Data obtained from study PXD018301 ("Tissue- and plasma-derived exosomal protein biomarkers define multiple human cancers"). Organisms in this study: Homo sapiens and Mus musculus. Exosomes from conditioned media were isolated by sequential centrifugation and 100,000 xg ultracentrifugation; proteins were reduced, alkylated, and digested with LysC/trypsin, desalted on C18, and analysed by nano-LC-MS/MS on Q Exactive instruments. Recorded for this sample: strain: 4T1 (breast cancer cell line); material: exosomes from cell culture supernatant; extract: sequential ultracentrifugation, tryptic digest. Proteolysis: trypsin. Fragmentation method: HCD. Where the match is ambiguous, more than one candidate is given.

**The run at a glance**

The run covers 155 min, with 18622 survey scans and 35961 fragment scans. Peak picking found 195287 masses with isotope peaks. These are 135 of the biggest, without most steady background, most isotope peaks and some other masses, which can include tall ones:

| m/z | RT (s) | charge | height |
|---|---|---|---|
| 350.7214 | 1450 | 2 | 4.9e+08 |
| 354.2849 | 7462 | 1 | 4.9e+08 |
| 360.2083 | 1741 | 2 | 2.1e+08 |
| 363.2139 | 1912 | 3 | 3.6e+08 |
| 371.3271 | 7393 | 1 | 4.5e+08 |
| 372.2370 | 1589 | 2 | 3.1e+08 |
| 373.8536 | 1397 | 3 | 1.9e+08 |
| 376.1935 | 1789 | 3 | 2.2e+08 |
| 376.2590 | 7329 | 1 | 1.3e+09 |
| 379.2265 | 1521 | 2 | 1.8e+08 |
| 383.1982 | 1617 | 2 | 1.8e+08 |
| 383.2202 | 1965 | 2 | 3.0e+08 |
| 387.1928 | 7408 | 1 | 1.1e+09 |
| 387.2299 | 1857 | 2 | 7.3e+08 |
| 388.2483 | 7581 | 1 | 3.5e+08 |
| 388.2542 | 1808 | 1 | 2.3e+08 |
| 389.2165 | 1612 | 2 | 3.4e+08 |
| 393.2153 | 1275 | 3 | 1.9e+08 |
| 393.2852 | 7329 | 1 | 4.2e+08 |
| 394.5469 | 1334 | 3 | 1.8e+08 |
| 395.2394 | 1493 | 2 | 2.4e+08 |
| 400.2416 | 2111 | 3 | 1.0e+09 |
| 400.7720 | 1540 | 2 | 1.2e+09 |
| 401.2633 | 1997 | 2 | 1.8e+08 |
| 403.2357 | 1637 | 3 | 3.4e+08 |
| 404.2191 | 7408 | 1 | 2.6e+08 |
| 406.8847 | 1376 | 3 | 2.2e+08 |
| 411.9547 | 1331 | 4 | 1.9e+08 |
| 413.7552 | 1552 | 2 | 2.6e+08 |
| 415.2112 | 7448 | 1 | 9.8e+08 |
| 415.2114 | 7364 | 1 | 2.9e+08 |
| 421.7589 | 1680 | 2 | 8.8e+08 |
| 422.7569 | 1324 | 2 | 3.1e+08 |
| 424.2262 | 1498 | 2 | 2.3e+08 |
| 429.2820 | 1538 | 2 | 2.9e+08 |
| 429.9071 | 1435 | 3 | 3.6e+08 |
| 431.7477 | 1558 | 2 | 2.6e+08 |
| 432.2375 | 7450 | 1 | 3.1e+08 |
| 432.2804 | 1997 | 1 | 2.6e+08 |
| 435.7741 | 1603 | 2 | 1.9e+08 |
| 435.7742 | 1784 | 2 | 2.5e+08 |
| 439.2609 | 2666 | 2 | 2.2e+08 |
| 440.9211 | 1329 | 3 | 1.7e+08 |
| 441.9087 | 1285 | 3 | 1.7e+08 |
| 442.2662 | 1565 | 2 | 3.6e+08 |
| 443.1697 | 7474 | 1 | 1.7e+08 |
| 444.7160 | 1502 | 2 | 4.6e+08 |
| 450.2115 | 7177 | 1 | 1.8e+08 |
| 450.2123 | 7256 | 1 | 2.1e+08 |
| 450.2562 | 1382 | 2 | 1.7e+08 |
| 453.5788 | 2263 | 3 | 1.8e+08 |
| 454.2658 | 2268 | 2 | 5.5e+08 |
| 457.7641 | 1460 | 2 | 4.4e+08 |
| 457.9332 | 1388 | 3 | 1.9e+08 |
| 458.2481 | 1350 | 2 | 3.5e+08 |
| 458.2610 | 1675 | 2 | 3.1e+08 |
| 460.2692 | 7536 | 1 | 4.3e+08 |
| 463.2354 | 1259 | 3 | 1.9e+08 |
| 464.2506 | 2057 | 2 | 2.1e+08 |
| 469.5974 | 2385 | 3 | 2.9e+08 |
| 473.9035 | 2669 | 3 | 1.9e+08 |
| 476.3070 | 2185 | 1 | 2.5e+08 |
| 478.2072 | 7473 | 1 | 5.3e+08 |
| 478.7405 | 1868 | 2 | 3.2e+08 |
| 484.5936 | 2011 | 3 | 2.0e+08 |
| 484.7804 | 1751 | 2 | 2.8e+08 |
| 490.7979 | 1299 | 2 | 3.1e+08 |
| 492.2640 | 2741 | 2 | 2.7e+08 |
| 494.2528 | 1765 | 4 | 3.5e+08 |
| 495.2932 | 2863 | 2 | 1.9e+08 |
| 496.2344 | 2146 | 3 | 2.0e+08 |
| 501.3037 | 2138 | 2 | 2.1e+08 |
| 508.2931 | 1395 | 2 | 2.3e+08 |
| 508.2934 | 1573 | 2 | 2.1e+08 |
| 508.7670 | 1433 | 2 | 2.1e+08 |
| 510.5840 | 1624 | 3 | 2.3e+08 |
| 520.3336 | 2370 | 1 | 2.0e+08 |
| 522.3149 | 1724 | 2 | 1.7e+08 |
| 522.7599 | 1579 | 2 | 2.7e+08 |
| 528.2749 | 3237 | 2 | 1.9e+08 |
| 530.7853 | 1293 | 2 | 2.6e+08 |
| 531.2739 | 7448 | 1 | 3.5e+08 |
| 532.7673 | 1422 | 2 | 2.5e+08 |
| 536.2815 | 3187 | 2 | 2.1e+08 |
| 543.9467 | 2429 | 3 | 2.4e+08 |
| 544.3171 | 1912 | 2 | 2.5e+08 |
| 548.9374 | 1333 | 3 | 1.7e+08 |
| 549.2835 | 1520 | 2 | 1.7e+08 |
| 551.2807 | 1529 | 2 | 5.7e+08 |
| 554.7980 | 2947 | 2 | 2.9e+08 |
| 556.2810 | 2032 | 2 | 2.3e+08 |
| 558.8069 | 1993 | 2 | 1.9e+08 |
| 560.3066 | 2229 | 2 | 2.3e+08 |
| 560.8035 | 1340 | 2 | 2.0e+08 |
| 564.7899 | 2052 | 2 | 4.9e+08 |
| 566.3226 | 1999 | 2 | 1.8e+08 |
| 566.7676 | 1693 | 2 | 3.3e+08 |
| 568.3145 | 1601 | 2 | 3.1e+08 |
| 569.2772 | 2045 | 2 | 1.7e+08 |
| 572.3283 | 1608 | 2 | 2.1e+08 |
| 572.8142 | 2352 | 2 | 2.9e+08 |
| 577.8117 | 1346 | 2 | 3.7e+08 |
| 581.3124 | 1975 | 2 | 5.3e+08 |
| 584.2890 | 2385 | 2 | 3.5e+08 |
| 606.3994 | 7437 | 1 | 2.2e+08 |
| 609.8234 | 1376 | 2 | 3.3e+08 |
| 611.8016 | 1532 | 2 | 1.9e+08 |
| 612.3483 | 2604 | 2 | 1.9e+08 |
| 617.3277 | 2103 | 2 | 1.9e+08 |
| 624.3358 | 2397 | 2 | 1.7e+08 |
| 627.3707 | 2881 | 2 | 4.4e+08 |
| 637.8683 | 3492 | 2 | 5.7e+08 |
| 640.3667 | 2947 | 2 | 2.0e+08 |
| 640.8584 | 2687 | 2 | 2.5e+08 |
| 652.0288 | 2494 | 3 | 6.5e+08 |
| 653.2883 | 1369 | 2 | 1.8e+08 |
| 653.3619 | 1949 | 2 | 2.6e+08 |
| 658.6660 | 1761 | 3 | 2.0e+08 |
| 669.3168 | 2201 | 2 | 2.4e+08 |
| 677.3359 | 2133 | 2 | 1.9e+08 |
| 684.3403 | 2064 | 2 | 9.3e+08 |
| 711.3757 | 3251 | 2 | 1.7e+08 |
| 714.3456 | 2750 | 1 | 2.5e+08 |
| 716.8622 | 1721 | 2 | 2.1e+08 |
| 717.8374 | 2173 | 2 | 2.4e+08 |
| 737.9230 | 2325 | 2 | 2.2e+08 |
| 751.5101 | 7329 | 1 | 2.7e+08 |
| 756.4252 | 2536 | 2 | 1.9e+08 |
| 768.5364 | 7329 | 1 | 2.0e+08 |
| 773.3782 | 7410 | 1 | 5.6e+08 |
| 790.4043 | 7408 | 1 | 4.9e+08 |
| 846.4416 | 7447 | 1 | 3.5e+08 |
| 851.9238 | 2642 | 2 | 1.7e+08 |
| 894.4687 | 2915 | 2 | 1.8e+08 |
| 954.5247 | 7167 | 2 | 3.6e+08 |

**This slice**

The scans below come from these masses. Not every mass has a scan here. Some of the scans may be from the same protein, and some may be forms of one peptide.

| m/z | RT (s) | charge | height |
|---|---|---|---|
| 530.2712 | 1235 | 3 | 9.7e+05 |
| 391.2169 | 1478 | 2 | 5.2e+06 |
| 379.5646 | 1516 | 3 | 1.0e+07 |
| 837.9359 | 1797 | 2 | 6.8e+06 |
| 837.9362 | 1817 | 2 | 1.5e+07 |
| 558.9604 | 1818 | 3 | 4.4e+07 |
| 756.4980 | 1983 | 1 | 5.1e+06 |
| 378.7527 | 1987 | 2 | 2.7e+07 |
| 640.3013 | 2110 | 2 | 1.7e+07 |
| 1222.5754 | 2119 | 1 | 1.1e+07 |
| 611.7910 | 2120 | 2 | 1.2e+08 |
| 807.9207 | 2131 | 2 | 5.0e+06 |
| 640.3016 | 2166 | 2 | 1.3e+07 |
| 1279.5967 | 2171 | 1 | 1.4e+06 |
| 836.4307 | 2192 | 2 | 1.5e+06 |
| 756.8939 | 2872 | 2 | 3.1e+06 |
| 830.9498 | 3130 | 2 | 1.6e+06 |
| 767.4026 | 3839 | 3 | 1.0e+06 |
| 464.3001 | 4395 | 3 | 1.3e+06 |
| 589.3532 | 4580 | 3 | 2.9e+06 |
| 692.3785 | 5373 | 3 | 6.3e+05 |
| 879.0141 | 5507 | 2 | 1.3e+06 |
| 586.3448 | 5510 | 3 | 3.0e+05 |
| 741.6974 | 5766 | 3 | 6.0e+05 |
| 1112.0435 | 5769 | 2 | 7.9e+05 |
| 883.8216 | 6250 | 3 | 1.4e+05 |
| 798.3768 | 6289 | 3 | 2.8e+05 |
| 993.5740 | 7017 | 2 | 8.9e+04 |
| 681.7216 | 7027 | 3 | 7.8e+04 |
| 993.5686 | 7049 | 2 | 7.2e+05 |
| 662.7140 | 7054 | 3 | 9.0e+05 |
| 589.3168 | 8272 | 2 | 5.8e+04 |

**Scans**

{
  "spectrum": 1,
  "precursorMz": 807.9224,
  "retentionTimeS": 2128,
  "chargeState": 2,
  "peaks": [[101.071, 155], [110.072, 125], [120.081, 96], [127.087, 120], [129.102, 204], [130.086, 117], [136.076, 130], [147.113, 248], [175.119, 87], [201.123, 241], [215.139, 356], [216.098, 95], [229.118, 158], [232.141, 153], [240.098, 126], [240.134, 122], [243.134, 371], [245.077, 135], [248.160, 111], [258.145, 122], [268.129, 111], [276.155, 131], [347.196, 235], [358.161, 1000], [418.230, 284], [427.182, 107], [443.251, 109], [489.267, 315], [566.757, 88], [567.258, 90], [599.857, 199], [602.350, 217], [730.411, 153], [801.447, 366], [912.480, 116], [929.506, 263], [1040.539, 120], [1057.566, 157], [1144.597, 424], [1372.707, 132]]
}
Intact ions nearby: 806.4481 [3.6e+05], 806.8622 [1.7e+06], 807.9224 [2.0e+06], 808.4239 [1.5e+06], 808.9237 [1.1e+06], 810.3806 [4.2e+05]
Shortlist:
1. IEDLSQQAQLAAAEK [confident]
From: Nascent polypeptide-associated complex subunit alpha (Naca, Q60817)
Fragment ions: 101.071 is imm. Q | 129.102 is y1-H2O | 130.086 is y1-NH3 | 147.113 is y1 | 201.123 is int(LS) | 215.139 is a2 | 216.098 is int(SQ) | 229.118 is int(DL) | 243.134 is b2 | 245.077 is int(ED) | 258.145 is y2-H2O | 276.155 is y2 | 347.196 is y3 | 358.161 is b3 | 418.230 is y4 | 489.267 is y5 | 602.350 is y6 | 730.411 is y7 | 801.447 is y8 | 912.480 is y9-NH3 | 929.506 is y9 | 1040.539 is y10-NH3 | 1057.566 is y10 | 1144.597 is y11 | 1372.707 is y13

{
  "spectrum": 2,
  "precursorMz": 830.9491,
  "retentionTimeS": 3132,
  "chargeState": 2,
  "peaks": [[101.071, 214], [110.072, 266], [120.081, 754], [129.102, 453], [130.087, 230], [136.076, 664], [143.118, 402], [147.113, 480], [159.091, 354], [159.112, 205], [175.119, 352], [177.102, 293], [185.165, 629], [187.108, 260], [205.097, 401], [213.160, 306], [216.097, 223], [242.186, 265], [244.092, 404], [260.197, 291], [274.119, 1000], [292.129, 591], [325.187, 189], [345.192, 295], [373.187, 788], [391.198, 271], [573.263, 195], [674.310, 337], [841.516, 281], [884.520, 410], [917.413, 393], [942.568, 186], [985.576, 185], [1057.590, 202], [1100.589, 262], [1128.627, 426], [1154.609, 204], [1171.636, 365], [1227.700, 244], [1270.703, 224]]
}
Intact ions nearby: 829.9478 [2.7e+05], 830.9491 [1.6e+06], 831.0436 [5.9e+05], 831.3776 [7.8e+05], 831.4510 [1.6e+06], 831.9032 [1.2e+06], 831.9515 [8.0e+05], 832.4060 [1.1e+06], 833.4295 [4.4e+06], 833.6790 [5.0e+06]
Shortlist:
1. GFSVVADTPELQR(cit)IK [leaning]
2. GFSVVADTPELQ(deam)RIK [doubtful]
From: LIM and SH3 domain protein 1 (Lasp1, Q61792)
Fragment ions for the leading candidate: 101.071 is imm. Q | 120.081 is imm. F | 129.102 is y1-H2O | 130.087 is y1-NH3 | 147.113 is y1 | 159.112 is int(SV-CO) | 177.102 is a2 | 187.108 is int(SV) | 205.097 is b2 | 242.186 is y2-H2O | 260.197 is y2 | 274.119 is b3-H2O | 292.129 is b3 | 373.187 is b4-H2O | 391.198 is b4 | 884.520 is y7 | 985.576 is y8 | 1100.589 is y9 | 1154.609 is y10-NH3 | 1171.636 is y10 | 1270.703 is y11

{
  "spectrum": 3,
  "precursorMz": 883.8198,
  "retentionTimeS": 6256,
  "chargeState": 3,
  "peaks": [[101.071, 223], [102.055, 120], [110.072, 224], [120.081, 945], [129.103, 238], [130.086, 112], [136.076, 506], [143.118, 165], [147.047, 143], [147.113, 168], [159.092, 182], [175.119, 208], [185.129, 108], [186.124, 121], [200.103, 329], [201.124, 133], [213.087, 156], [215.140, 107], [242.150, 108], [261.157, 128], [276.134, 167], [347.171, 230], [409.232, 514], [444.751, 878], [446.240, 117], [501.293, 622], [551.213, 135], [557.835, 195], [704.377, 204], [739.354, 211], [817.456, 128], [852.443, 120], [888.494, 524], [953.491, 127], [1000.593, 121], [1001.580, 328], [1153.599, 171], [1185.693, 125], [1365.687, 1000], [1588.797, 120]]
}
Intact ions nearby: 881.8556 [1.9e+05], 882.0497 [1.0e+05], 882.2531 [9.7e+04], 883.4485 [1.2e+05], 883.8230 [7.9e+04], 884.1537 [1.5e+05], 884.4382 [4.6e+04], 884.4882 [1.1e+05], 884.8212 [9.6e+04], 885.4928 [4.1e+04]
Shortlist:
1. HGAIDPLLALLAVPDLSTLAC(cam)GYLR [confident]
From: Importin subunit alpha-1 (Kpna2, P52293)
Fragment ions: 110.072 is imm. H | 136.076 is imm. Y | 175.119 is y1 | 185.129 is int(AI) | 201.124 is int(LS) | 213.087 is int(DP) | 215.140 is int(TL) | 242.150 is int(GAI) | 409.232 is b8^2 | 444.751 is b9^2 | 501.293 is b10^2 | 557.835 is b11^2 | 704.377 is b7 | 739.354 is y6 | 817.456 is b8 | 852.443 is y7 | 888.494 is b9 | 953.491 is y8 | 1001.580 is b10 | 1153.599 is y10 | 1185.693 is b12 | 1365.687 is y12

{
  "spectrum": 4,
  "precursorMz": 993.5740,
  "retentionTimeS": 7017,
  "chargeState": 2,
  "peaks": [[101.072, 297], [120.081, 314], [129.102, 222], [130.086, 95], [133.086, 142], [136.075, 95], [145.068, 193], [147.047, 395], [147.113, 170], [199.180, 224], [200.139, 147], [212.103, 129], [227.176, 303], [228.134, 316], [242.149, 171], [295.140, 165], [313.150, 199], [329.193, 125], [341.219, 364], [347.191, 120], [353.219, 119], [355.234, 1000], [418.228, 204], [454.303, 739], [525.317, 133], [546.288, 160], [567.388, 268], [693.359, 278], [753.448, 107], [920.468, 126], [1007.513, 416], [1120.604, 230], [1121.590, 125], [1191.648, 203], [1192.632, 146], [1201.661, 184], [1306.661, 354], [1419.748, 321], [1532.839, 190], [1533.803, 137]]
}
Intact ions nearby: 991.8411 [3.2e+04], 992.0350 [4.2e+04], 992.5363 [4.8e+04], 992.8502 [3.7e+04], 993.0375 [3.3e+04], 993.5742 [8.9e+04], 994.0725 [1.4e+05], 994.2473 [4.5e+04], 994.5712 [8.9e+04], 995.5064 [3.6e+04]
Shortlist:
1. IIQVILDAISNIFQAAEK [fairly confident]
From: Importin subunit alpha-1 (Kpna2, P52293)
Fragment ions: 101.072 is imm. Q | 120.081 is imm. F | 129.102 is y1-H2O | 130.086 is y1-NH3 | 147.113 is y1 | 199.180 is a2 | 200.139 is int(QV-CO) | 227.176 is b2 | 228.134 is int(QV) | 242.149 is int(IQ) | 341.219 is int(IQV) | 347.191 is y3 | 355.234 is b3 | 418.228 is y4 | 454.303 is b4 | 546.288 is y5 | 567.388 is b5 | 693.359 is y6 | 1007.513 is y9 | 1120.604 is y10 | 1191.648 is y11 | 1306.661 is y12 | 1419.748 is y13 | 1532.839 is y14

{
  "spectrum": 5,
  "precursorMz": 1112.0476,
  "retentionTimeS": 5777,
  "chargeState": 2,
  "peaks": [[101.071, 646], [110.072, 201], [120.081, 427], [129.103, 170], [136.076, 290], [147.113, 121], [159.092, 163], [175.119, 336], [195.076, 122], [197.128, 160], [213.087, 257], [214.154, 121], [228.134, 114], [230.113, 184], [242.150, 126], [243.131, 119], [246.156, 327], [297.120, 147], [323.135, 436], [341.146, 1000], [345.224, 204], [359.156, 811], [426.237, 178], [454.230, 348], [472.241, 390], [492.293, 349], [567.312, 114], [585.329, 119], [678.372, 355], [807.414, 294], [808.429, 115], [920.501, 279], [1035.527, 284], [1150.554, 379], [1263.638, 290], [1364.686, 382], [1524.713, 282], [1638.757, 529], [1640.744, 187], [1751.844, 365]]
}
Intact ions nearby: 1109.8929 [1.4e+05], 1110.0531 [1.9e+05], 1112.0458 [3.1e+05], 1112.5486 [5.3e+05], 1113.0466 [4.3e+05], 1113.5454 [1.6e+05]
Shortlist:
1. ETQILNC(cam)TLDDIEWFVAR [confident]
From: Epidermal growth factor receptor kinase substrate 8-like protein 2 (Eps8l2, Q99K30)
Fragment ions: 101.071 is imm. Q | 120.081 is imm. F | 159.092 is imm. W | 175.119 is y1 | 213.087 is b2-H2O | 214.154 is int(QI-CO) | 228.134 is int(LN) | 230.113 is int(TQ) | 242.150 is int(QI) | 246.156 is y2 | 341.146 is b3-H2O | 345.224 is y3 | 359.156 is b3 | 454.230 is b4-H2O | 472.241 is b4 | 492.293 is y4 | 567.312 is b5-H2O | 585.329 is b5 | 678.372 is y5 | 807.414 is y6 | 920.501 is y7 | 1035.527 is y8 | 1150.554 is y9 | 1263.638 is y10 | 1364.686 is y11 | 1524.713 is y12 | 1638.757 is y13 | 1751.844 is y14

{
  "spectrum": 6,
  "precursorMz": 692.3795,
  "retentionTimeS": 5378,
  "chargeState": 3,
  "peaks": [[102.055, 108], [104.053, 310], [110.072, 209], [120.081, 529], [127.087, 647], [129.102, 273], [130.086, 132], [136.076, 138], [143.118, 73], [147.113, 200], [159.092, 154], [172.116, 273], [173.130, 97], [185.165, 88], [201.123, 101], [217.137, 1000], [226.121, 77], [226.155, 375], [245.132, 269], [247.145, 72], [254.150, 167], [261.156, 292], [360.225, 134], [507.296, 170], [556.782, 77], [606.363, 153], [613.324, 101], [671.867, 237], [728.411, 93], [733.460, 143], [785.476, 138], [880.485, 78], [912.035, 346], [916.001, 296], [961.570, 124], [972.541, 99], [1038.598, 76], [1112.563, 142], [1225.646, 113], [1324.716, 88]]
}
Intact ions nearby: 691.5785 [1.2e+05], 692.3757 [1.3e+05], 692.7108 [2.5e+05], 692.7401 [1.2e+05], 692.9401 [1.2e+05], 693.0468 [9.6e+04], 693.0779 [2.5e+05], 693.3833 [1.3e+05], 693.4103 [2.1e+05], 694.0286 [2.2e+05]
Shortlist:
1. MLAEDELRDAVLLVFVNK [fairly confident]
From: ADP-ribosylation factor 2 (Arf2, Q8BSL7)
Fragment ions: 102.055 is imm. E | 104.053 is imm. M | 120.081 is imm. F | 129.102 is y1-H2O | 130.086 is y1-NH3 | 147.113 is y1 | 217.137 is a2 | 245.132 is b2 | 247.145 is int(VF) | 254.150 is y4^2 | 261.156 is y2 | 360.225 is y3 | 507.296 is y4 | 606.363 is y5 | 880.485 is y15^2 | 916.001 is y16^2 | 972.541 is y17^2

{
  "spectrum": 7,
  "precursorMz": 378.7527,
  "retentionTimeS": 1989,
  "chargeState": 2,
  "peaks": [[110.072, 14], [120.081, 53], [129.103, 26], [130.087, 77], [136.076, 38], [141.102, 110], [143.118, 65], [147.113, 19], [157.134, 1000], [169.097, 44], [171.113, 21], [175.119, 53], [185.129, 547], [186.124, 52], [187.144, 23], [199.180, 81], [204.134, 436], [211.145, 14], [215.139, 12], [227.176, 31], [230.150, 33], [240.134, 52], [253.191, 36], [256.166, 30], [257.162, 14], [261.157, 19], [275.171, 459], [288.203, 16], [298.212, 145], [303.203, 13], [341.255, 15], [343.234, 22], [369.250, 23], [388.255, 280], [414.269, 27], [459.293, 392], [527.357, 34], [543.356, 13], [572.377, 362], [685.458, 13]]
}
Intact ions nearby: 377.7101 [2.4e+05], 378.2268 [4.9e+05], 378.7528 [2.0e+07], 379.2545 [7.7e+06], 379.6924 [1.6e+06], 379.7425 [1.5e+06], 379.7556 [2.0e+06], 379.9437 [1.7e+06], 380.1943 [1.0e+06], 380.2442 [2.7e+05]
Shortlist:
1. AIIALQK [confident]
From: Ubiquitin-associated protein 1-like (UBAP1L, F5GYI3, Homo sapiens)
Fragment ions: 129.103 is y1-H2O | 130.087 is y1-NH3 | 147.113 is y1 | 157.134 is a2 | 185.129 is b2 | 199.180 is int(II-CO) | 227.176 is int(II) | 230.150 is y4^2 | 257.162 is y2-H2O | 275.171 is y2 | 298.212 is b3 | 341.255 is a4 | 343.234 is y6^2 | 369.250 is b4 | 388.255 is y3 | 459.293 is y4 | 572.377 is y5 | 685.458 is y6

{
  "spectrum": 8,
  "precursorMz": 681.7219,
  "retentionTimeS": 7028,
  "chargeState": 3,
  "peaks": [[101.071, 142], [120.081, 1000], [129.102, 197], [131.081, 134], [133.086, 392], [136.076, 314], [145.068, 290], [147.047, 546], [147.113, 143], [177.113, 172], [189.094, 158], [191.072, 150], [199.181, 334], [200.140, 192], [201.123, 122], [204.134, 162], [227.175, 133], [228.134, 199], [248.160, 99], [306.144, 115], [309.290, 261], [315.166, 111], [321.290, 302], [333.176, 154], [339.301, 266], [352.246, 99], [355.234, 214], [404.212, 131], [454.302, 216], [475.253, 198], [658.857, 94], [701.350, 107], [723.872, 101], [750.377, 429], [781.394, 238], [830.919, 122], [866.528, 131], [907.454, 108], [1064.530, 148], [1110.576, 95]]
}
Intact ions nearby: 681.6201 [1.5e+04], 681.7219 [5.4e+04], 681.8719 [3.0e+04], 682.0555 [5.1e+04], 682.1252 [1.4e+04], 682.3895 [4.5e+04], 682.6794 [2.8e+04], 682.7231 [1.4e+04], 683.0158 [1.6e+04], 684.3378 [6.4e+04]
Relative to scan 4, this peptide measures about 57.01 Da heavier. The peaks in common include that scan's b2, b3, b4 and y1. Moved by the same mass: that scan's y3 to 404.212, y6 to 750.377, y9 to 1064.530.
Shortlist:
1. IIQVILDAISNIFQAAE(cam)K [leaning]
From: Importin subunit alpha-1 (Kpna2, P52293), if the peptide is right
Fragment ions: 101.071 is imm. Q | 120.081 is imm. F | 129.102 is y1-H2O | 147.113 is y1 | 199.181 is a2 | 227.175 is b2 | 315.166 is y2-H2O | 333.176 is y2 | 355.234 is b3 | 404.212 is y3 | 454.302 is b4 | 475.253 is y4 | 750.377 is y6 | 866.528 is b8 | 1064.530 is y9

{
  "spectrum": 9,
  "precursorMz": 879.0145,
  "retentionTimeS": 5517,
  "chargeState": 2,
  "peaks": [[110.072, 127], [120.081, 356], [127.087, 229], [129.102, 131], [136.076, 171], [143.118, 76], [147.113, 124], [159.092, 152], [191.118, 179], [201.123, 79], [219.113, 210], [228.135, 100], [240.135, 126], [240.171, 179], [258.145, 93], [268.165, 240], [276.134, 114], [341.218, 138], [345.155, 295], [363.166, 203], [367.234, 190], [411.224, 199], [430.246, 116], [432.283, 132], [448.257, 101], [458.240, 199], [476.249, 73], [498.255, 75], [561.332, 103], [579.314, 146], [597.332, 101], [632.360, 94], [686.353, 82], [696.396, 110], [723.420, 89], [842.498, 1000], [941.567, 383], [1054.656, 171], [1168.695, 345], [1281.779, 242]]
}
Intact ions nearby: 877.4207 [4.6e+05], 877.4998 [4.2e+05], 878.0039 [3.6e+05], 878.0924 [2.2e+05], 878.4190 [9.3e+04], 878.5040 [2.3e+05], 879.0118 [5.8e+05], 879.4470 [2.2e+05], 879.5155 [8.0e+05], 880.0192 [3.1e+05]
Shortlist:
1. AFGSILNLVPLAESVVK [confident]
From: Thymidine kinase, cytosolic (Tk1, P04184)
Fragment ions: 120.081 is imm. F | 129.102 is y1-H2O | 147.113 is y1 | 191.118 is a2 | 201.123 is int(SI) | 219.113 is b2 | 228.135 is int(LN) | 240.135 is int(GSI-H2O) | 258.145 is int(GSI) | 276.134 is b3 | 341.218 is int(ILN) | 345.155 is b4-H2O | 363.166 is b4 | 411.224 is int(PLAE) | 432.283 is y4 | 448.257 is a5 | 458.240 is b5-H2O | 476.249 is b5 | 498.255 is int(PLAES) | 632.360 is y6 | 686.353 is b7-NH3 | 842.498 is y8 | 941.567 is y9 | 1054.656 is y10 | 1168.695 is y11 | 1281.779 is y12

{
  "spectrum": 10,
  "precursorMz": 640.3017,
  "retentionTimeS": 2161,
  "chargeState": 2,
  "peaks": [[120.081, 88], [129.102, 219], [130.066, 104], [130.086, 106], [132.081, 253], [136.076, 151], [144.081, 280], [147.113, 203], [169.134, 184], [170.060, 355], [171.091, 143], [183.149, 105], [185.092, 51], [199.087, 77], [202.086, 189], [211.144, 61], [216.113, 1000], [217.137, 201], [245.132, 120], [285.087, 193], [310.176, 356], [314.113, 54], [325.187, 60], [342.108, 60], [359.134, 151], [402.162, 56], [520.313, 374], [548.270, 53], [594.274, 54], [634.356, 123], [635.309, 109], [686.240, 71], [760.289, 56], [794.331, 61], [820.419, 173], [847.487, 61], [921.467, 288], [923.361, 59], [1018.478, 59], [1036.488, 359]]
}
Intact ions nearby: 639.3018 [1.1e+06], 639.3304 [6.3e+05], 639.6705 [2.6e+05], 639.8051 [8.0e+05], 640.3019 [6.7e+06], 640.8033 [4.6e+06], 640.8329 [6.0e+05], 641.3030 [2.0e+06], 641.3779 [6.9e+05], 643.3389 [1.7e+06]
Shortlist:
1. (cam)-WDTGENPIYK [leaning]
2. WD(cam)TGENPIYK [doubtful]
From: Integrin beta-1 (Itgb1, P09055), if the peptide is right
Fragment ions for the leading candidate: 129.102 is y1-H2O | 130.086 is y1-NH3 | 136.076 is imm. Y | 147.113 is y1 | 183.149 is int(PI-CO) | 211.144 is int(PI) | 216.113 is a1 | 310.176 is y2 | 325.187 is int(NPI) | 359.134 is b2 | 402.162 is int(TGEN) | 520.313 is y4 | 634.356 is y5 | 760.289 is b6 | 820.419 is y7 | 921.467 is y8 | 1018.478 is y9-H2O | 1036.488 is y9

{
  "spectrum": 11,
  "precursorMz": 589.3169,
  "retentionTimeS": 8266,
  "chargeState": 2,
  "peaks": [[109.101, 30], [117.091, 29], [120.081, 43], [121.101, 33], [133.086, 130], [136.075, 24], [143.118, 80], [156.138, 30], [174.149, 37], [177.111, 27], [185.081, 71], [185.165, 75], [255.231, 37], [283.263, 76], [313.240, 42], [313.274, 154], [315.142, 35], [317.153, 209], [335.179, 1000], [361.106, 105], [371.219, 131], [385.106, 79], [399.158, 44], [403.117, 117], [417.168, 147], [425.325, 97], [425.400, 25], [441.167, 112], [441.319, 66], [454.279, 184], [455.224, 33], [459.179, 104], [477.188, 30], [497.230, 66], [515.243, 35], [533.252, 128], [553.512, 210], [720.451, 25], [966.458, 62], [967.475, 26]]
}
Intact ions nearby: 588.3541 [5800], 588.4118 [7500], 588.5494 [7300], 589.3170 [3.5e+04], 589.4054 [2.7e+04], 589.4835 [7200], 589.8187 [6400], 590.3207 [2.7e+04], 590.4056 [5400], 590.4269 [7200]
Shortlist: none found

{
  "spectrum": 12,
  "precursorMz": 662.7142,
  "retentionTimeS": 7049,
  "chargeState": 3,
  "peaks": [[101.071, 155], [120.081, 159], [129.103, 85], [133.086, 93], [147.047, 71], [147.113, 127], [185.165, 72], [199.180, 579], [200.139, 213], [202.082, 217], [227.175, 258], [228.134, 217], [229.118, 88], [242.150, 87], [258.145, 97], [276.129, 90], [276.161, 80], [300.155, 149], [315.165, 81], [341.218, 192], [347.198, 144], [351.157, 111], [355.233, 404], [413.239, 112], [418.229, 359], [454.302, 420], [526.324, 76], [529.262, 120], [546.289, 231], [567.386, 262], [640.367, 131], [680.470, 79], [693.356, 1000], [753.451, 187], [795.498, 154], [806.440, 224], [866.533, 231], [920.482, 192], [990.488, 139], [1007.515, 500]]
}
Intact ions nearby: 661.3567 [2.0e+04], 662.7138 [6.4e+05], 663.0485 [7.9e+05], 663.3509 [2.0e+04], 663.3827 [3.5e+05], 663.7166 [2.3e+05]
Same neutral mass as scan 4, in a different charge state. Shared peaks include scan 4's b3, b4, b5, y1, y4, y5, y6 and y9.
Shortlist:
1. IIQVILDAISNIFQAAEK [confident]
From: Importin subunit alpha-1 (Kpna2, P52293)
Fragment ions: 101.071 is imm. Q | 120.081 is imm. F | 129.103 is y1-H2O | 147.113 is y1 | 199.180 is a2 | 200.139 is int(QV-CO) | 202.082 is int(SN) | 227.175 is b2 | 228.134 is int(QV) | 229.118 is int(LD) | 242.150 is int(IQ) | 258.145 is y2-H2O | 300.155 is int(LDA) | 315.165 is int(ISN) | 341.218 is int(IQV) | 355.233 is b3 | 413.239 is int(ILDA) | 418.229 is y4 | 454.302 is b4 | 529.262 is y5-NH3 | 546.289 is y5 | 567.386 is b5 | 680.470 is b6 | 693.356 is y6 | 795.498 is b7 | 806.440 is y7 | 866.533 is b8 | 920.482 is y8 | 990.488 is y9-NH3 | 1007.515 is y9

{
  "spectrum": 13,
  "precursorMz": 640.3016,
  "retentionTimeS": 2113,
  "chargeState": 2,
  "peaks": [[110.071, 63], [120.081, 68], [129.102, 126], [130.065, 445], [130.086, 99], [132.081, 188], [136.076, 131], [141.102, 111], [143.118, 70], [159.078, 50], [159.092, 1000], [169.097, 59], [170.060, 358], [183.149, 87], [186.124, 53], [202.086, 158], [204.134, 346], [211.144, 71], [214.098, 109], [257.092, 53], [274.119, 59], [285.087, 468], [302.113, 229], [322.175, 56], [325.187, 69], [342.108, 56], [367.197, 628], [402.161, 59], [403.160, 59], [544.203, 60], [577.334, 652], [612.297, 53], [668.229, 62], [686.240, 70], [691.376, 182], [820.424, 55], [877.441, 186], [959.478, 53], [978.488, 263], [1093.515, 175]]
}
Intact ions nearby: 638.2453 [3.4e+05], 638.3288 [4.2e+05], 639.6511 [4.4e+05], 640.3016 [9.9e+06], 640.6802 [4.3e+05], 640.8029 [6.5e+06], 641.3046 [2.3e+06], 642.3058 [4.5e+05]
Shortlist: no reliable match

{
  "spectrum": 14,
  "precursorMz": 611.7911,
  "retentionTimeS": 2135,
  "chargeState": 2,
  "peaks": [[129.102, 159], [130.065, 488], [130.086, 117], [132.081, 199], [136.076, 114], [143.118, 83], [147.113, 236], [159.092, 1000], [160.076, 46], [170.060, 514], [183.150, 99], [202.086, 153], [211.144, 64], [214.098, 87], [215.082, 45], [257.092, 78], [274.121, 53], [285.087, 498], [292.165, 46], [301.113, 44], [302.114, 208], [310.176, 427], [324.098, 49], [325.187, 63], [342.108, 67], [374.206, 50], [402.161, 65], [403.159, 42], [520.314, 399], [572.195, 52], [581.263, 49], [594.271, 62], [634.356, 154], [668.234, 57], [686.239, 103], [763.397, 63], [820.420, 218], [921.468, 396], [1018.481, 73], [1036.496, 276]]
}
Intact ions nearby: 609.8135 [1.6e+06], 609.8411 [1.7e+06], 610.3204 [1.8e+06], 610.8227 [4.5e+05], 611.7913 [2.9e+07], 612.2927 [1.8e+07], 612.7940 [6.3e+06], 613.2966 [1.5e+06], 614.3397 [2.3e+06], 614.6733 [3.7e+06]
Shortlist:
1. WDTGENPIYK [confident]
From: Integrin beta-1 (Itgb1, P09055)
Fragment ions: 129.102 is y1-H2O | 130.086 is y1-NH3 | 136.076 is imm. Y | 147.113 is y1 | 159.092 is imm. W | 183.150 is int(PI-CO) | 211.144 is int(PI) | 274.121 is a2 | 292.165 is y2-H2O | 301.113 is int(GEN) | 302.114 is b2 | 310.176 is y2 | 325.187 is int(NPI) | 374.206 is int(PIY) | 402.161 is int(TGEN) | 403.159 is b3 | 520.314 is y4 | 634.356 is y5 | 686.239 is b6-NH3 | 763.397 is y6 | 820.420 is y7 | 921.468 is y8 | 1018.481 is y9-H2O | 1036.496 is y9

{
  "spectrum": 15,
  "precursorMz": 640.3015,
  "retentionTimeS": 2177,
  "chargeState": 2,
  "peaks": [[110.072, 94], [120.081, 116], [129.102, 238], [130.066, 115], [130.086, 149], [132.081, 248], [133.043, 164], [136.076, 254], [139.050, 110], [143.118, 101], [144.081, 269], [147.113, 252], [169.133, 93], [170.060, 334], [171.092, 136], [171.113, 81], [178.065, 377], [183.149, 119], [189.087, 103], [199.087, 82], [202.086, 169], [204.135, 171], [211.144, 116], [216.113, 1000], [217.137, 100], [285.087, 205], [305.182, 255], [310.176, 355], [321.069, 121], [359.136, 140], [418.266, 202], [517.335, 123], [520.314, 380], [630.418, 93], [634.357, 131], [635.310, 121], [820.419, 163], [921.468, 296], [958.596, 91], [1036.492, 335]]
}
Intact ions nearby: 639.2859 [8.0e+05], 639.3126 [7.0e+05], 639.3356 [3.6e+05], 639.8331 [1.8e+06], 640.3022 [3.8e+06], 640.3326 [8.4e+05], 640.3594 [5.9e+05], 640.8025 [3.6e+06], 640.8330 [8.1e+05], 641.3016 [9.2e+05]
Compared with scan 14, the neutral mass is about 57.02 Da heavier. The peaks in common include that scan's y1, y2, y4, y5, y7, y8 and y9. Shifted by that mass: that scan's b2 to 359.136.
Shortlist:
1. (cam)-WDTGENPIYK [fairly confident]
From: Integrin beta-1 (Itgb1, P09055)
Fragment ions: 129.102 is y1-H2O | 130.086 is y1-NH3 | 136.076 is imm. Y | 147.113 is y1 | 183.149 is int(PI-CO) | 211.144 is int(PI) | 216.113 is a1 | 310.176 is y2 | 359.136 is b2 | 520.314 is y4 | 634.357 is y5 | 820.419 is y7 | 921.468 is y8 | 1036.492 is y9

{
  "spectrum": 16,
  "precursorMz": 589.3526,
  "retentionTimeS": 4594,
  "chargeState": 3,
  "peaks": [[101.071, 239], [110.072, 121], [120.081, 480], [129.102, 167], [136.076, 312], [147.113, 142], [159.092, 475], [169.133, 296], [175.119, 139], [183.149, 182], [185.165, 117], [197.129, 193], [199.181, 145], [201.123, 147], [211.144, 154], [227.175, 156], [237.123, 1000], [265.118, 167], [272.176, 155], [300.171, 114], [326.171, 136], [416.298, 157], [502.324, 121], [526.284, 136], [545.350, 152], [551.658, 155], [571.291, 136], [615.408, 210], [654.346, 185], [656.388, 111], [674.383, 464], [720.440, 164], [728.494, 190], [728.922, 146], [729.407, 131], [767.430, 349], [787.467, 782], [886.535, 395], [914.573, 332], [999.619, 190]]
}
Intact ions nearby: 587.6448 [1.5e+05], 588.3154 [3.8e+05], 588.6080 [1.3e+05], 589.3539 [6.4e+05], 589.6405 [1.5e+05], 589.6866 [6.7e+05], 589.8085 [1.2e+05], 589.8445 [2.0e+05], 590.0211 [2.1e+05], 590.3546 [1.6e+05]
Shortlist:
1. LPVESIQIVLEELRK [confident]
From: Vacuolar protein-sorting-associated protein 25 (Vps25, Q9CQ80)
Fragment ions: 101.071 is imm. Q | 129.102 is y1-H2O | 147.113 is y1 | 183.149 is a2 | 211.144 is b2 | 326.171 is int(PVE) | 416.298 is y3 | 526.284 is b5 | 551.658 is y14^3 | 654.346 is int(PVESIQ) | 674.383 is y5 | 728.922 is y12^2 | 767.430 is b7 | 787.467 is y6 | 886.535 is y7 | 999.619 is y8
Probably co-isolated: TYWIIIELK/2 at m/z 589.85, with 265.118 is b2 | 502.324 is y4 | 615.408 is y5 | 728.494 is y6 | 914.573 is y7

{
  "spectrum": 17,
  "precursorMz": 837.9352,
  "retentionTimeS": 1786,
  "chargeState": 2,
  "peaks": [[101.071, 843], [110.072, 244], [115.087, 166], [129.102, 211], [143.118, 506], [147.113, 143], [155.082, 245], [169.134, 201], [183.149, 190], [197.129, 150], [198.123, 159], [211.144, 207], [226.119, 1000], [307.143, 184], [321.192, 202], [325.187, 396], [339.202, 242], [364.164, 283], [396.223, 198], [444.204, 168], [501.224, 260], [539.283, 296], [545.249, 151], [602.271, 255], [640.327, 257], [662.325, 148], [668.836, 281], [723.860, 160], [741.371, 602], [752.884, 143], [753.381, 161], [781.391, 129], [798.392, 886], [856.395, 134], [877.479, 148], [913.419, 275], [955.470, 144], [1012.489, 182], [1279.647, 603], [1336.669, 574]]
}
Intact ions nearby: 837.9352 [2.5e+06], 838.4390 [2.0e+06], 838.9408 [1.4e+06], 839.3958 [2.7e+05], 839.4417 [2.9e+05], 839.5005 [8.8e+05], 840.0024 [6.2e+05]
Shortlist:
1. LPQPVQVDPVTH(cam)C(cam)K [leaning]
From: Integrin beta-1 (Itgb1, P09055), if the peptide is right
Fragment ions: 101.071 is imm. Q | 110.072 is imm. H | 129.102 is y1-H2O | 147.113 is y1 | 183.149 is a2 | 211.144 is b2 | 307.143 is y2 | 321.192 is b3-H2O | 325.187 is int(QPV) | 339.202 is b3 | 501.224 is y3 | 539.283 is int(PVQVD) | 602.271 is y4 | 668.836 is y11^2 | 723.860 is y12-H2O^2 | 781.391 is y13^2 | 798.392 is y6 | 877.479 is b8 | 913.419 is y7 | 1012.489 is y8 | 1336.669 is y11

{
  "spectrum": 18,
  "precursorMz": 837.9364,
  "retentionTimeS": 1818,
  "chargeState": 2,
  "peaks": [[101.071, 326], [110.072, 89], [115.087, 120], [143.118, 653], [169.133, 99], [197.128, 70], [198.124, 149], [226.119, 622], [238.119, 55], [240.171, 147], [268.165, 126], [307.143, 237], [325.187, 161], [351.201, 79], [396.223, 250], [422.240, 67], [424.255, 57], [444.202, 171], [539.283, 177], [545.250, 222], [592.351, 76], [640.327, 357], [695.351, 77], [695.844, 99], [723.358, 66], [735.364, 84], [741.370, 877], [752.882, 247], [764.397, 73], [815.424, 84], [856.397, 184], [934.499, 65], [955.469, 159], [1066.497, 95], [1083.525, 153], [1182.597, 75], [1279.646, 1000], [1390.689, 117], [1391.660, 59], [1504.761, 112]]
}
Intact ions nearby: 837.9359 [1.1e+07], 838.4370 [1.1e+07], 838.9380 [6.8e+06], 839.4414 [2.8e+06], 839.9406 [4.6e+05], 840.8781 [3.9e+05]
Shortlist:
1. (cam)-LPQPVQVDPVTHC(cam)K [fairly confident]
From: Integrin beta-1 (Itgb1, P09055)
Fragment ions: 101.071 is imm. Q | 110.072 is imm. H | 143.118 is a1 | 169.133 is int(PV-CO) | 197.128 is int(PV) | 198.124 is int(PQ-CO) | 226.119 is int(PQ) | 240.171 is a2 | 268.165 is b2 | 307.143 is y2 | 325.187 is int(QPV) | 396.223 is b3 | 422.240 is int(PQPV) | 424.255 is int(PVQV) | 444.202 is y3 | 539.283 is int(PVQVD) | 545.250 is y4 | 592.351 is b5 | 640.327 is y11^2 | 695.351 is y12-H2O^2 | 695.844 is y12-NH3^2 | 723.358 is y6-H2O | 741.370 is y6 | 752.882 is y13^2 | 856.397 is y7 | 934.499 is b8 | 955.469 is y8 | 1066.497 is y9-NH3 | 1083.525 is y9 | 1182.597 is y10 | 1279.646 is y11 | 1390.689 is y12-NH3 | 1504.761 is y13

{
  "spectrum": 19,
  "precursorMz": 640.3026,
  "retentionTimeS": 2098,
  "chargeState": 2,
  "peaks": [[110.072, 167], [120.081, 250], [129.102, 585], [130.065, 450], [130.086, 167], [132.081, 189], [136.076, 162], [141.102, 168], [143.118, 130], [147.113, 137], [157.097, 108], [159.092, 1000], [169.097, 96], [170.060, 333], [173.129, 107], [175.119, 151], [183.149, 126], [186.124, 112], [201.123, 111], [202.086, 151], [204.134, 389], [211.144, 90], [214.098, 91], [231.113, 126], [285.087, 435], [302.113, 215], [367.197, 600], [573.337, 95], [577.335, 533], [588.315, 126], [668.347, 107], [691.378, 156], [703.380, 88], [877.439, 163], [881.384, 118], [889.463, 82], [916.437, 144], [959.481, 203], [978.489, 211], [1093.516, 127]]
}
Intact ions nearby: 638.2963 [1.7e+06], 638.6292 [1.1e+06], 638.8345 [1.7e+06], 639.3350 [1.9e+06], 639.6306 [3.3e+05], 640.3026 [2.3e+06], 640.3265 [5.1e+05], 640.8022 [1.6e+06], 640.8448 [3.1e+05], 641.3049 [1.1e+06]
Shortlist: not identified

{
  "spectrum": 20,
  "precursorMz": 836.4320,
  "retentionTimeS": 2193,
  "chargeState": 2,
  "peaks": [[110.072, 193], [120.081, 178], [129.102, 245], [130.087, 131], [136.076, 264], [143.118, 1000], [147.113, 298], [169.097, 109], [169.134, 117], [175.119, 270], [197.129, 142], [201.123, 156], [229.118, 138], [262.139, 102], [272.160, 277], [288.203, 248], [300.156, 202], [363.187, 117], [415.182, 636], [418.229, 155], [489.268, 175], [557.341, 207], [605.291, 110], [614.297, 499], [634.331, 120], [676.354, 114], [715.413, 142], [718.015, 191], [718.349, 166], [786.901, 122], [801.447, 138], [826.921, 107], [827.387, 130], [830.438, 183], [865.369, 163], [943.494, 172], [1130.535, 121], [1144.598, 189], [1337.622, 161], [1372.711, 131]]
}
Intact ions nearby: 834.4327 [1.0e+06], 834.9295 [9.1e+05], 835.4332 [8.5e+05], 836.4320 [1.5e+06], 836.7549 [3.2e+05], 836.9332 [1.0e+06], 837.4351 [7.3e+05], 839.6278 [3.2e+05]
Shortlist:
1. (cam)-IEDLSQQAQLAAAEK [tentative]
2. IE(cam)DLSQQAQLAAAEK [doubtful]
From: Nascent polypeptide-associated complex subunit alpha (Naca, Q60817), if the peptide is right
Fragment ions for the leading candidate: 129.102 is y1-H2O | 130.087 is y1-NH3 | 143.118 is a1 | 147.113 is y1 | 201.123 is int(LS) | 229.118 is int(DL) | 272.160 is a2 | 300.156 is b2 | 415.182 is b3 | 418.229 is y4 | 489.268 is y5 | 801.447 is y8 | 1144.598 is y11 | 1372.711 is y13

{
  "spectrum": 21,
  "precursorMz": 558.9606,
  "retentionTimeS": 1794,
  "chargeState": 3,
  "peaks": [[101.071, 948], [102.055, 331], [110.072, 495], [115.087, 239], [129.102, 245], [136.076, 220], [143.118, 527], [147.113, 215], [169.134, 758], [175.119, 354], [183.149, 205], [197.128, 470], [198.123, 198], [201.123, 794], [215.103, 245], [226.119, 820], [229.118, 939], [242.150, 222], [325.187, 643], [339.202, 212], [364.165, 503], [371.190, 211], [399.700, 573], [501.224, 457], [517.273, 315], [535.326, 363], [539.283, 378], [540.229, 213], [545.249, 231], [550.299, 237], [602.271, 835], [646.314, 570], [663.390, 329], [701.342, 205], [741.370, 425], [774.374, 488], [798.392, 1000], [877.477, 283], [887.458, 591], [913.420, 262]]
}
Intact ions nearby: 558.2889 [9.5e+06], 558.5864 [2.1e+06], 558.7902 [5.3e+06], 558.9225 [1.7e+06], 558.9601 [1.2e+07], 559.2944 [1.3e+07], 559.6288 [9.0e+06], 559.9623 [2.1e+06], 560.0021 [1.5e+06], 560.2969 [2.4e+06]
Shortlist:
1. LPQPVQVDPVTH(cam)C(cam)K [leaning]
From: Integrin beta-1 (Itgb1, P09055), if the peptide is right
Fragment ions: 101.071 is imm. Q | 110.072 is imm. H | 129.102 is y1-H2O | 147.113 is y1 | 183.149 is a2 | 325.187 is int(QPV) | 339.202 is b3 | 399.700 is y6^2 | 501.224 is y3 | 535.326 is b5 | 539.283 is int(PVQVD) | 550.299 is int(PQPVQ) | 602.271 is y4 | 701.342 is y5 | 798.392 is y6 | 877.477 is b8 | 913.420 is y7

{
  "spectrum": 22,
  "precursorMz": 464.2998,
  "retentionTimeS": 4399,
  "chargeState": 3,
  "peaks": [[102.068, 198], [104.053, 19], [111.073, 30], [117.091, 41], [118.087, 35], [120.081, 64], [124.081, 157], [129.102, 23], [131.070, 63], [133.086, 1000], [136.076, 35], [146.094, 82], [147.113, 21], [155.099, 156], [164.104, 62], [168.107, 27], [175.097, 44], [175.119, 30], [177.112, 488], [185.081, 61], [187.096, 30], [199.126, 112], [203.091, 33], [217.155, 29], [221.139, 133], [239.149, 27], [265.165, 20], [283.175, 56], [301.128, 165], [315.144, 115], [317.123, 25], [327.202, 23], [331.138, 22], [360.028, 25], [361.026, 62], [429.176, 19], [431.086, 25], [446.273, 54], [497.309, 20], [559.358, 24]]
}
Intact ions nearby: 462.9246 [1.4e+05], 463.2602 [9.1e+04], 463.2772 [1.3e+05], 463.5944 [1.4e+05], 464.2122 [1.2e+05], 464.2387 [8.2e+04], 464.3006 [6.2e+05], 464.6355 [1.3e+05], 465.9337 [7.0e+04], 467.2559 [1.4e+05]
Shortlist: none found

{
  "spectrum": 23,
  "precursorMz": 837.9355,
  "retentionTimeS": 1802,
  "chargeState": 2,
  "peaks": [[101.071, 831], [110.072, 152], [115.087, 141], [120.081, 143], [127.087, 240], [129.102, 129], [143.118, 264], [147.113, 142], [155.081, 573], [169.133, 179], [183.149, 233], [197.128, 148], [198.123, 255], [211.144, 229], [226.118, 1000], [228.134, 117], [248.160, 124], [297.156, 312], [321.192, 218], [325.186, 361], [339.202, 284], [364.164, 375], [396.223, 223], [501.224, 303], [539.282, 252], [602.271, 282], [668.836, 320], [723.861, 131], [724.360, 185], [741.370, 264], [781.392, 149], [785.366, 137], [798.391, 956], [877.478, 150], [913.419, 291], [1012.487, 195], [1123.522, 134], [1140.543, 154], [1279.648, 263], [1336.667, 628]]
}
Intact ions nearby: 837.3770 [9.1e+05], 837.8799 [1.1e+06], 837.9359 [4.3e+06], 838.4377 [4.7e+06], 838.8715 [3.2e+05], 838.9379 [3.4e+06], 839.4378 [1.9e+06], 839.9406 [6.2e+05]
Shortlist:
1. LPQPVQVDPVTH(cam)C(cam)K [leaning]
From: Integrin beta-1 (Itgb1, P09055), if the peptide is right
Fragment ions: 101.071 is imm. Q | 110.072 is imm. H | 129.102 is y1-H2O | 147.113 is y1 | 169.133 is int(PV-CO) | 183.149 is a2 | 197.128 is int(PV) | 198.123 is int(PQ-CO) | 211.144 is b2 | 226.118 is int(PQ) | 228.134 is int(VQ) | 321.192 is b3-H2O | 325.186 is int(QPV) | 339.202 is b3 | 501.224 is y3 | 539.282 is int(PVQVD) | 602.271 is y4 | 668.836 is y11^2 | 723.861 is y12-H2O^2 | 724.360 is y12-H2O^2+i | 781.392 is y13^2 | 798.391 is y6 | 877.478 is b8 | 913.419 is y7 | 1012.487 is y8 | 1123.522 is y9-NH3 | 1140.543 is y9 | 1336.667 is y11

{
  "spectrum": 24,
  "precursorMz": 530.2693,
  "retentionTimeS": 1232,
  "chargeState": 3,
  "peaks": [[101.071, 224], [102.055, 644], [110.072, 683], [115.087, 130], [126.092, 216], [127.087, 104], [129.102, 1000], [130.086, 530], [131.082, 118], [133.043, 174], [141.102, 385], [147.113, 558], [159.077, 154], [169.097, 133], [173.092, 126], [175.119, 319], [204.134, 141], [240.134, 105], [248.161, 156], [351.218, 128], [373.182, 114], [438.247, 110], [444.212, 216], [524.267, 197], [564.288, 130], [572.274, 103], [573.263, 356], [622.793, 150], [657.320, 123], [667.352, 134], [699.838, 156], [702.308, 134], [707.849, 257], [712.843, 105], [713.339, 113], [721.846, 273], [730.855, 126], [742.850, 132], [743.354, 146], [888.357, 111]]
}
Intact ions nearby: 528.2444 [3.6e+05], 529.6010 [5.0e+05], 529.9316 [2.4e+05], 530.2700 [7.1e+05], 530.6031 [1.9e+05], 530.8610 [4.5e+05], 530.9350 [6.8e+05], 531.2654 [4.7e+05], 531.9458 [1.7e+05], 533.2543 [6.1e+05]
Shortlist:
1. RSEAEEGEVRTPTK [confident]
From: Band 4.1-like protein 1 (Epb41l1, Q9Z2H5)
Fragment ions: 102.055 is imm. E | 129.102 is y1-H2O | 130.086 is y1-NH3 | 147.113 is y1 | 248.161 is y2 | 351.218 is y6^2 | 373.182 is b3 | 444.212 is b4 | 524.267 is precursor-H2O^3 | 564.288 is y10-H2O^2 | 572.274 is b10^2 | 573.263 is b5 | 622.793 is b11^2 | 702.308 is b6 | 707.849 is y13-H2O^2 | 712.843 is b13-H2O^2 | 713.339 is b13-NH3^2 | 721.846 is b13^2 | 888.357 is b8

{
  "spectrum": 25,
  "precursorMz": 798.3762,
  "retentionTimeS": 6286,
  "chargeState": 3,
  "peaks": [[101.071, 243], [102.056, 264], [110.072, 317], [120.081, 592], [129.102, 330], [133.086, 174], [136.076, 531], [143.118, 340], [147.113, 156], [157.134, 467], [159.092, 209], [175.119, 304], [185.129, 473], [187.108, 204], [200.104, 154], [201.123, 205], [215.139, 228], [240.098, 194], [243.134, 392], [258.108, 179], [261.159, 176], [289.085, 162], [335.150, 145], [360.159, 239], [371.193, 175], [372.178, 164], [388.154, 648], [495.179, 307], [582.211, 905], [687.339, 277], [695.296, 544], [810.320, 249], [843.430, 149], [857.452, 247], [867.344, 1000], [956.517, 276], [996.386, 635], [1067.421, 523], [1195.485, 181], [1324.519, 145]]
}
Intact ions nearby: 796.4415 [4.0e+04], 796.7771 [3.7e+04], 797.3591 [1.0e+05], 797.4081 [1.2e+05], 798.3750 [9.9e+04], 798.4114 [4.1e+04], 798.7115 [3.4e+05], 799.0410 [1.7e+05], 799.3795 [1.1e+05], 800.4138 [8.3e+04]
Shortlist:
1. AIIEEMLGVLEQAEGDISC(cam)C(cam)R [confident]
From: Pyroglutamyl-peptidase 1 (Pgpep1, Q9ESW8)
Fragment ions: 101.071 is imm. Q | 102.056 is imm. E | 157.134 is a2 | 175.119 is y1 | 185.129 is b2 | 200.104 is int(QA) | 201.123 is int(IS) | 215.139 is int(IE-CO) | 240.098 is int(EQ-H2O) | 243.134 is int(IE) | 258.108 is int(EQ) | 335.150 is y2 | 371.193 is int(LEQ) | 372.178 is int(IEE) | 495.179 is y3 | 582.211 is y4 | 687.339 is b6 | 695.296 is y5 | 810.320 is y6 | 857.452 is b8 | 867.344 is y7 | 956.517 is b9 | 996.386 is y8 | 1067.421 is y9 | 1195.485 is y10 | 1324.519 is y11

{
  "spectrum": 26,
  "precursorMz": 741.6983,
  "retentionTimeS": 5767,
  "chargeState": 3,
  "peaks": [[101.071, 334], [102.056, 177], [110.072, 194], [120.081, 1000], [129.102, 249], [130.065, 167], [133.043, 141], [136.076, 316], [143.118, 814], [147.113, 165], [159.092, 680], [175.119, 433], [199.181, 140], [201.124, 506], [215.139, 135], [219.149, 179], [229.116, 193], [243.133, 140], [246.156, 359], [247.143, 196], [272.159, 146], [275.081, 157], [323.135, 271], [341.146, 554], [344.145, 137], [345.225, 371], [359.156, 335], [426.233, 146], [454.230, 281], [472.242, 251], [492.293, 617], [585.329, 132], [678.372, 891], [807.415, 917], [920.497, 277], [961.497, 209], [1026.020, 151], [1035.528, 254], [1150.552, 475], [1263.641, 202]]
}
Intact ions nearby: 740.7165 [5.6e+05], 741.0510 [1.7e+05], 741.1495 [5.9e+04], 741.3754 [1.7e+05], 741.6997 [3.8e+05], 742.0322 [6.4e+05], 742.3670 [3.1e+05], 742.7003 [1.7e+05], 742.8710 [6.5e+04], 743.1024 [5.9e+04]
The same neutral mass as scan 5, in a different charge state and at about the same time. The peaks in common include scan 5's y3, y4, y5, y6, y7, y8, y9 and y10.
Shortlist:
1. ETQILNC(cam)TLDDIEWFVAR [confident]
From: Epidermal growth factor receptor kinase substrate 8-like protein 2 (Eps8l2, Q99K30)
Fragment ions: 101.071 is imm. Q | 102.056 is a1 | 120.081 is imm. F | 133.043 is imm. C(cam) | 159.092 is imm. W | 175.119 is y1 | 201.124 is int(LD-CO) | 215.139 is int(TL) | 219.149 is int(FV-CO) | 229.116 is int(LD) | 243.133 is int(IE) | 246.156 is y2 | 247.143 is int(FV) | 275.081 is int(NC(cam)) | 341.146 is b3-H2O | 344.145 is int(LDD) | 345.225 is y3 | 359.156 is b3 | 454.230 is b4-H2O | 472.242 is b4 | 492.293 is y4 | 585.329 is b5 | 678.372 is y5 | 807.415 is y6 | 920.497 is y7 | 1035.528 is y8 | 1150.552 is y9 | 1263.641 is y10

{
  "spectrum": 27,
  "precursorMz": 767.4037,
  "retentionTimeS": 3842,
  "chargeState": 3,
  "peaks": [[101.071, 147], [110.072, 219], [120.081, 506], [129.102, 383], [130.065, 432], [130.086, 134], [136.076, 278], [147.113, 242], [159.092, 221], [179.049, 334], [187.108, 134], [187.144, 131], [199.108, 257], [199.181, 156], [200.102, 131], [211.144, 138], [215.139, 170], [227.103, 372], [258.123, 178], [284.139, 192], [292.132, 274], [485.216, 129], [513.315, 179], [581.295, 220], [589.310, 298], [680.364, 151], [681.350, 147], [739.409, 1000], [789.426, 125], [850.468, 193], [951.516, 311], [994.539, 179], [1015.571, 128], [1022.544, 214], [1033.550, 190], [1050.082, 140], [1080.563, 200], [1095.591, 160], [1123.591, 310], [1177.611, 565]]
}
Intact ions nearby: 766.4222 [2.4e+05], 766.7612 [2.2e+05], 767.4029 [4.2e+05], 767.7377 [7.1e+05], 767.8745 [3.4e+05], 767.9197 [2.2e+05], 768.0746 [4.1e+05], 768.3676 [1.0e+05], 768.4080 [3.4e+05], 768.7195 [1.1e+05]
Shortlist:
1. (carb)-IRLSPEPWTPETGLVTDAFK [leaning]
From: Fatty acid CoA ligase Acsl3 (ACSL3, O95573, Homo sapiens), if the peptide is right
Fragment ions: 120.081 is imm. F | 129.102 is a1 | 130.086 is y1-NH3 | 147.113 is y1 | 159.092 is imm. W | 199.108 is int(TP) | 227.103 is int(PE) | 284.139 is int(PW) | 513.315 is b4 | 581.295 is y5 | 589.310 is y11^2 | 680.364 is y6 | 739.409 is b6 | 850.468 is y8 | 951.516 is y9 | 1022.544 is b8 | 1080.563 is y10 | 1095.591 is a9 | 1123.591 is b9 | 1177.611 is y11

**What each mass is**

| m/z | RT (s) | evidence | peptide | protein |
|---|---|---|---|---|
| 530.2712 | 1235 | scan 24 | RSEAEEGEVRTPTK | Epb41l1 |
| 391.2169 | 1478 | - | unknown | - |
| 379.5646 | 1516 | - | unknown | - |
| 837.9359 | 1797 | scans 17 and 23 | LPQPVQVDPVTH(cam)C(cam)K (uncertain) | Itgb1, if the peptide is right |
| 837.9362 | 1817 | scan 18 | (cam)-LPQPVQVDPVTHC(cam)K | Itgb1 |
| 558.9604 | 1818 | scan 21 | LPQPVQVDPVTH(cam)C(cam)K (uncertain) | Itgb1, if the peptide is right |
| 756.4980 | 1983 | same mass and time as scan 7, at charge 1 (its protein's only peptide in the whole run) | AIIALQK | UBAP1L (rests on one peptide) |
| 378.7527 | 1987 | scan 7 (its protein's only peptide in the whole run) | AIIALQK | UBAP1L (rests on one peptide) |
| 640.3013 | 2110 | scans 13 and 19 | unknown | - |
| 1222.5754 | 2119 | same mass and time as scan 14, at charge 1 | WDTGENPIYK | Itgb1 |
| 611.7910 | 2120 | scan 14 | WDTGENPIYK | Itgb1 |
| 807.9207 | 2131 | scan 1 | IEDLSQQAQLAAAEK | Naca |
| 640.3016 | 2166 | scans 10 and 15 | (cam)-WDTGENPIYK | Itgb1 |
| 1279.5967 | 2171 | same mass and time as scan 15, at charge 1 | (cam)-WDTGENPIYK | Itgb1 |
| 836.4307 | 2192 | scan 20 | (cam)-IEDLSQQAQLAAAEK (only a guess) | Naca, if the peptide is right |
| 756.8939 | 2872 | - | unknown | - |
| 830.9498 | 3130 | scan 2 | GFSVVADTPELQR(cit)IK (site uncertain) | Lasp1 |
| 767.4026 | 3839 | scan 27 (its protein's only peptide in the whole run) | (carb)-IRLSPEPWTPETGLVTDAFK (uncertain) | ACSL3, if the peptide is right (rests on one peptide) |
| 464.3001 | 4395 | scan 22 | unknown | - |
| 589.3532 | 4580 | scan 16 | LPVESIQIVLEELRK | Vps25 |
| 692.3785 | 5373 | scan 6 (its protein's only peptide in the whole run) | MLAEDELRDAVLLVFVNK | Arf2 (rests on one peptide) |
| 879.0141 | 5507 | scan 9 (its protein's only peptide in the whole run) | AFGSILNLVPLAESVVK | Tk1 (rests on one peptide) |
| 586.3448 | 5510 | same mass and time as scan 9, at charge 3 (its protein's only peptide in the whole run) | AFGSILNLVPLAESVVK | Tk1 (rests on one peptide) |
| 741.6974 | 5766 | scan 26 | ETQILNC(cam)TLDDIEWFVAR | Eps8l2 |
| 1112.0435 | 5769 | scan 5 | ETQILNC(cam)TLDDIEWFVAR | Eps8l2 |
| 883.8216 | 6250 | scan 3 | HGAIDPLLALLAVPDLSTLAC(cam)GYLR | Kpna2 |
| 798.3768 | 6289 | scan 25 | AIIEEMLGVLEQAEGDISC(cam)C(cam)R | Pgpep1 |
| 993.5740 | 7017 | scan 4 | IIQVILDAISNIFQAAEK | Kpna2 |
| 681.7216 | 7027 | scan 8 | IIQVILDAISNIFQAAE(cam)K (uncertain) | Kpna2, if the peptide is right |
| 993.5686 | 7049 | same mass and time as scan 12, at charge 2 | IIQVILDAISNIFQAAEK | Kpna2 |
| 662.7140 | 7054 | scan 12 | IIQVILDAISNIFQAAEK | Kpna2 |
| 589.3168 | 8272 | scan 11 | unknown | - |

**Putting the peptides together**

- Scans 3, 4 and 12: 2 peptides of Importin subunit alpha-1 (Kpna2, P52293). These scans cover residues 203-227 and 436-453 of its 529 residues. Scan 8 may belong here too.
- Scans 14, 15 and 18: 2 peptides of Integrin beta-1 (Itgb1, P09055). These scans cover residues 679-692 and 775-784 of its 798 residues. Scans 10, 17, 21 and 23 may belong here too.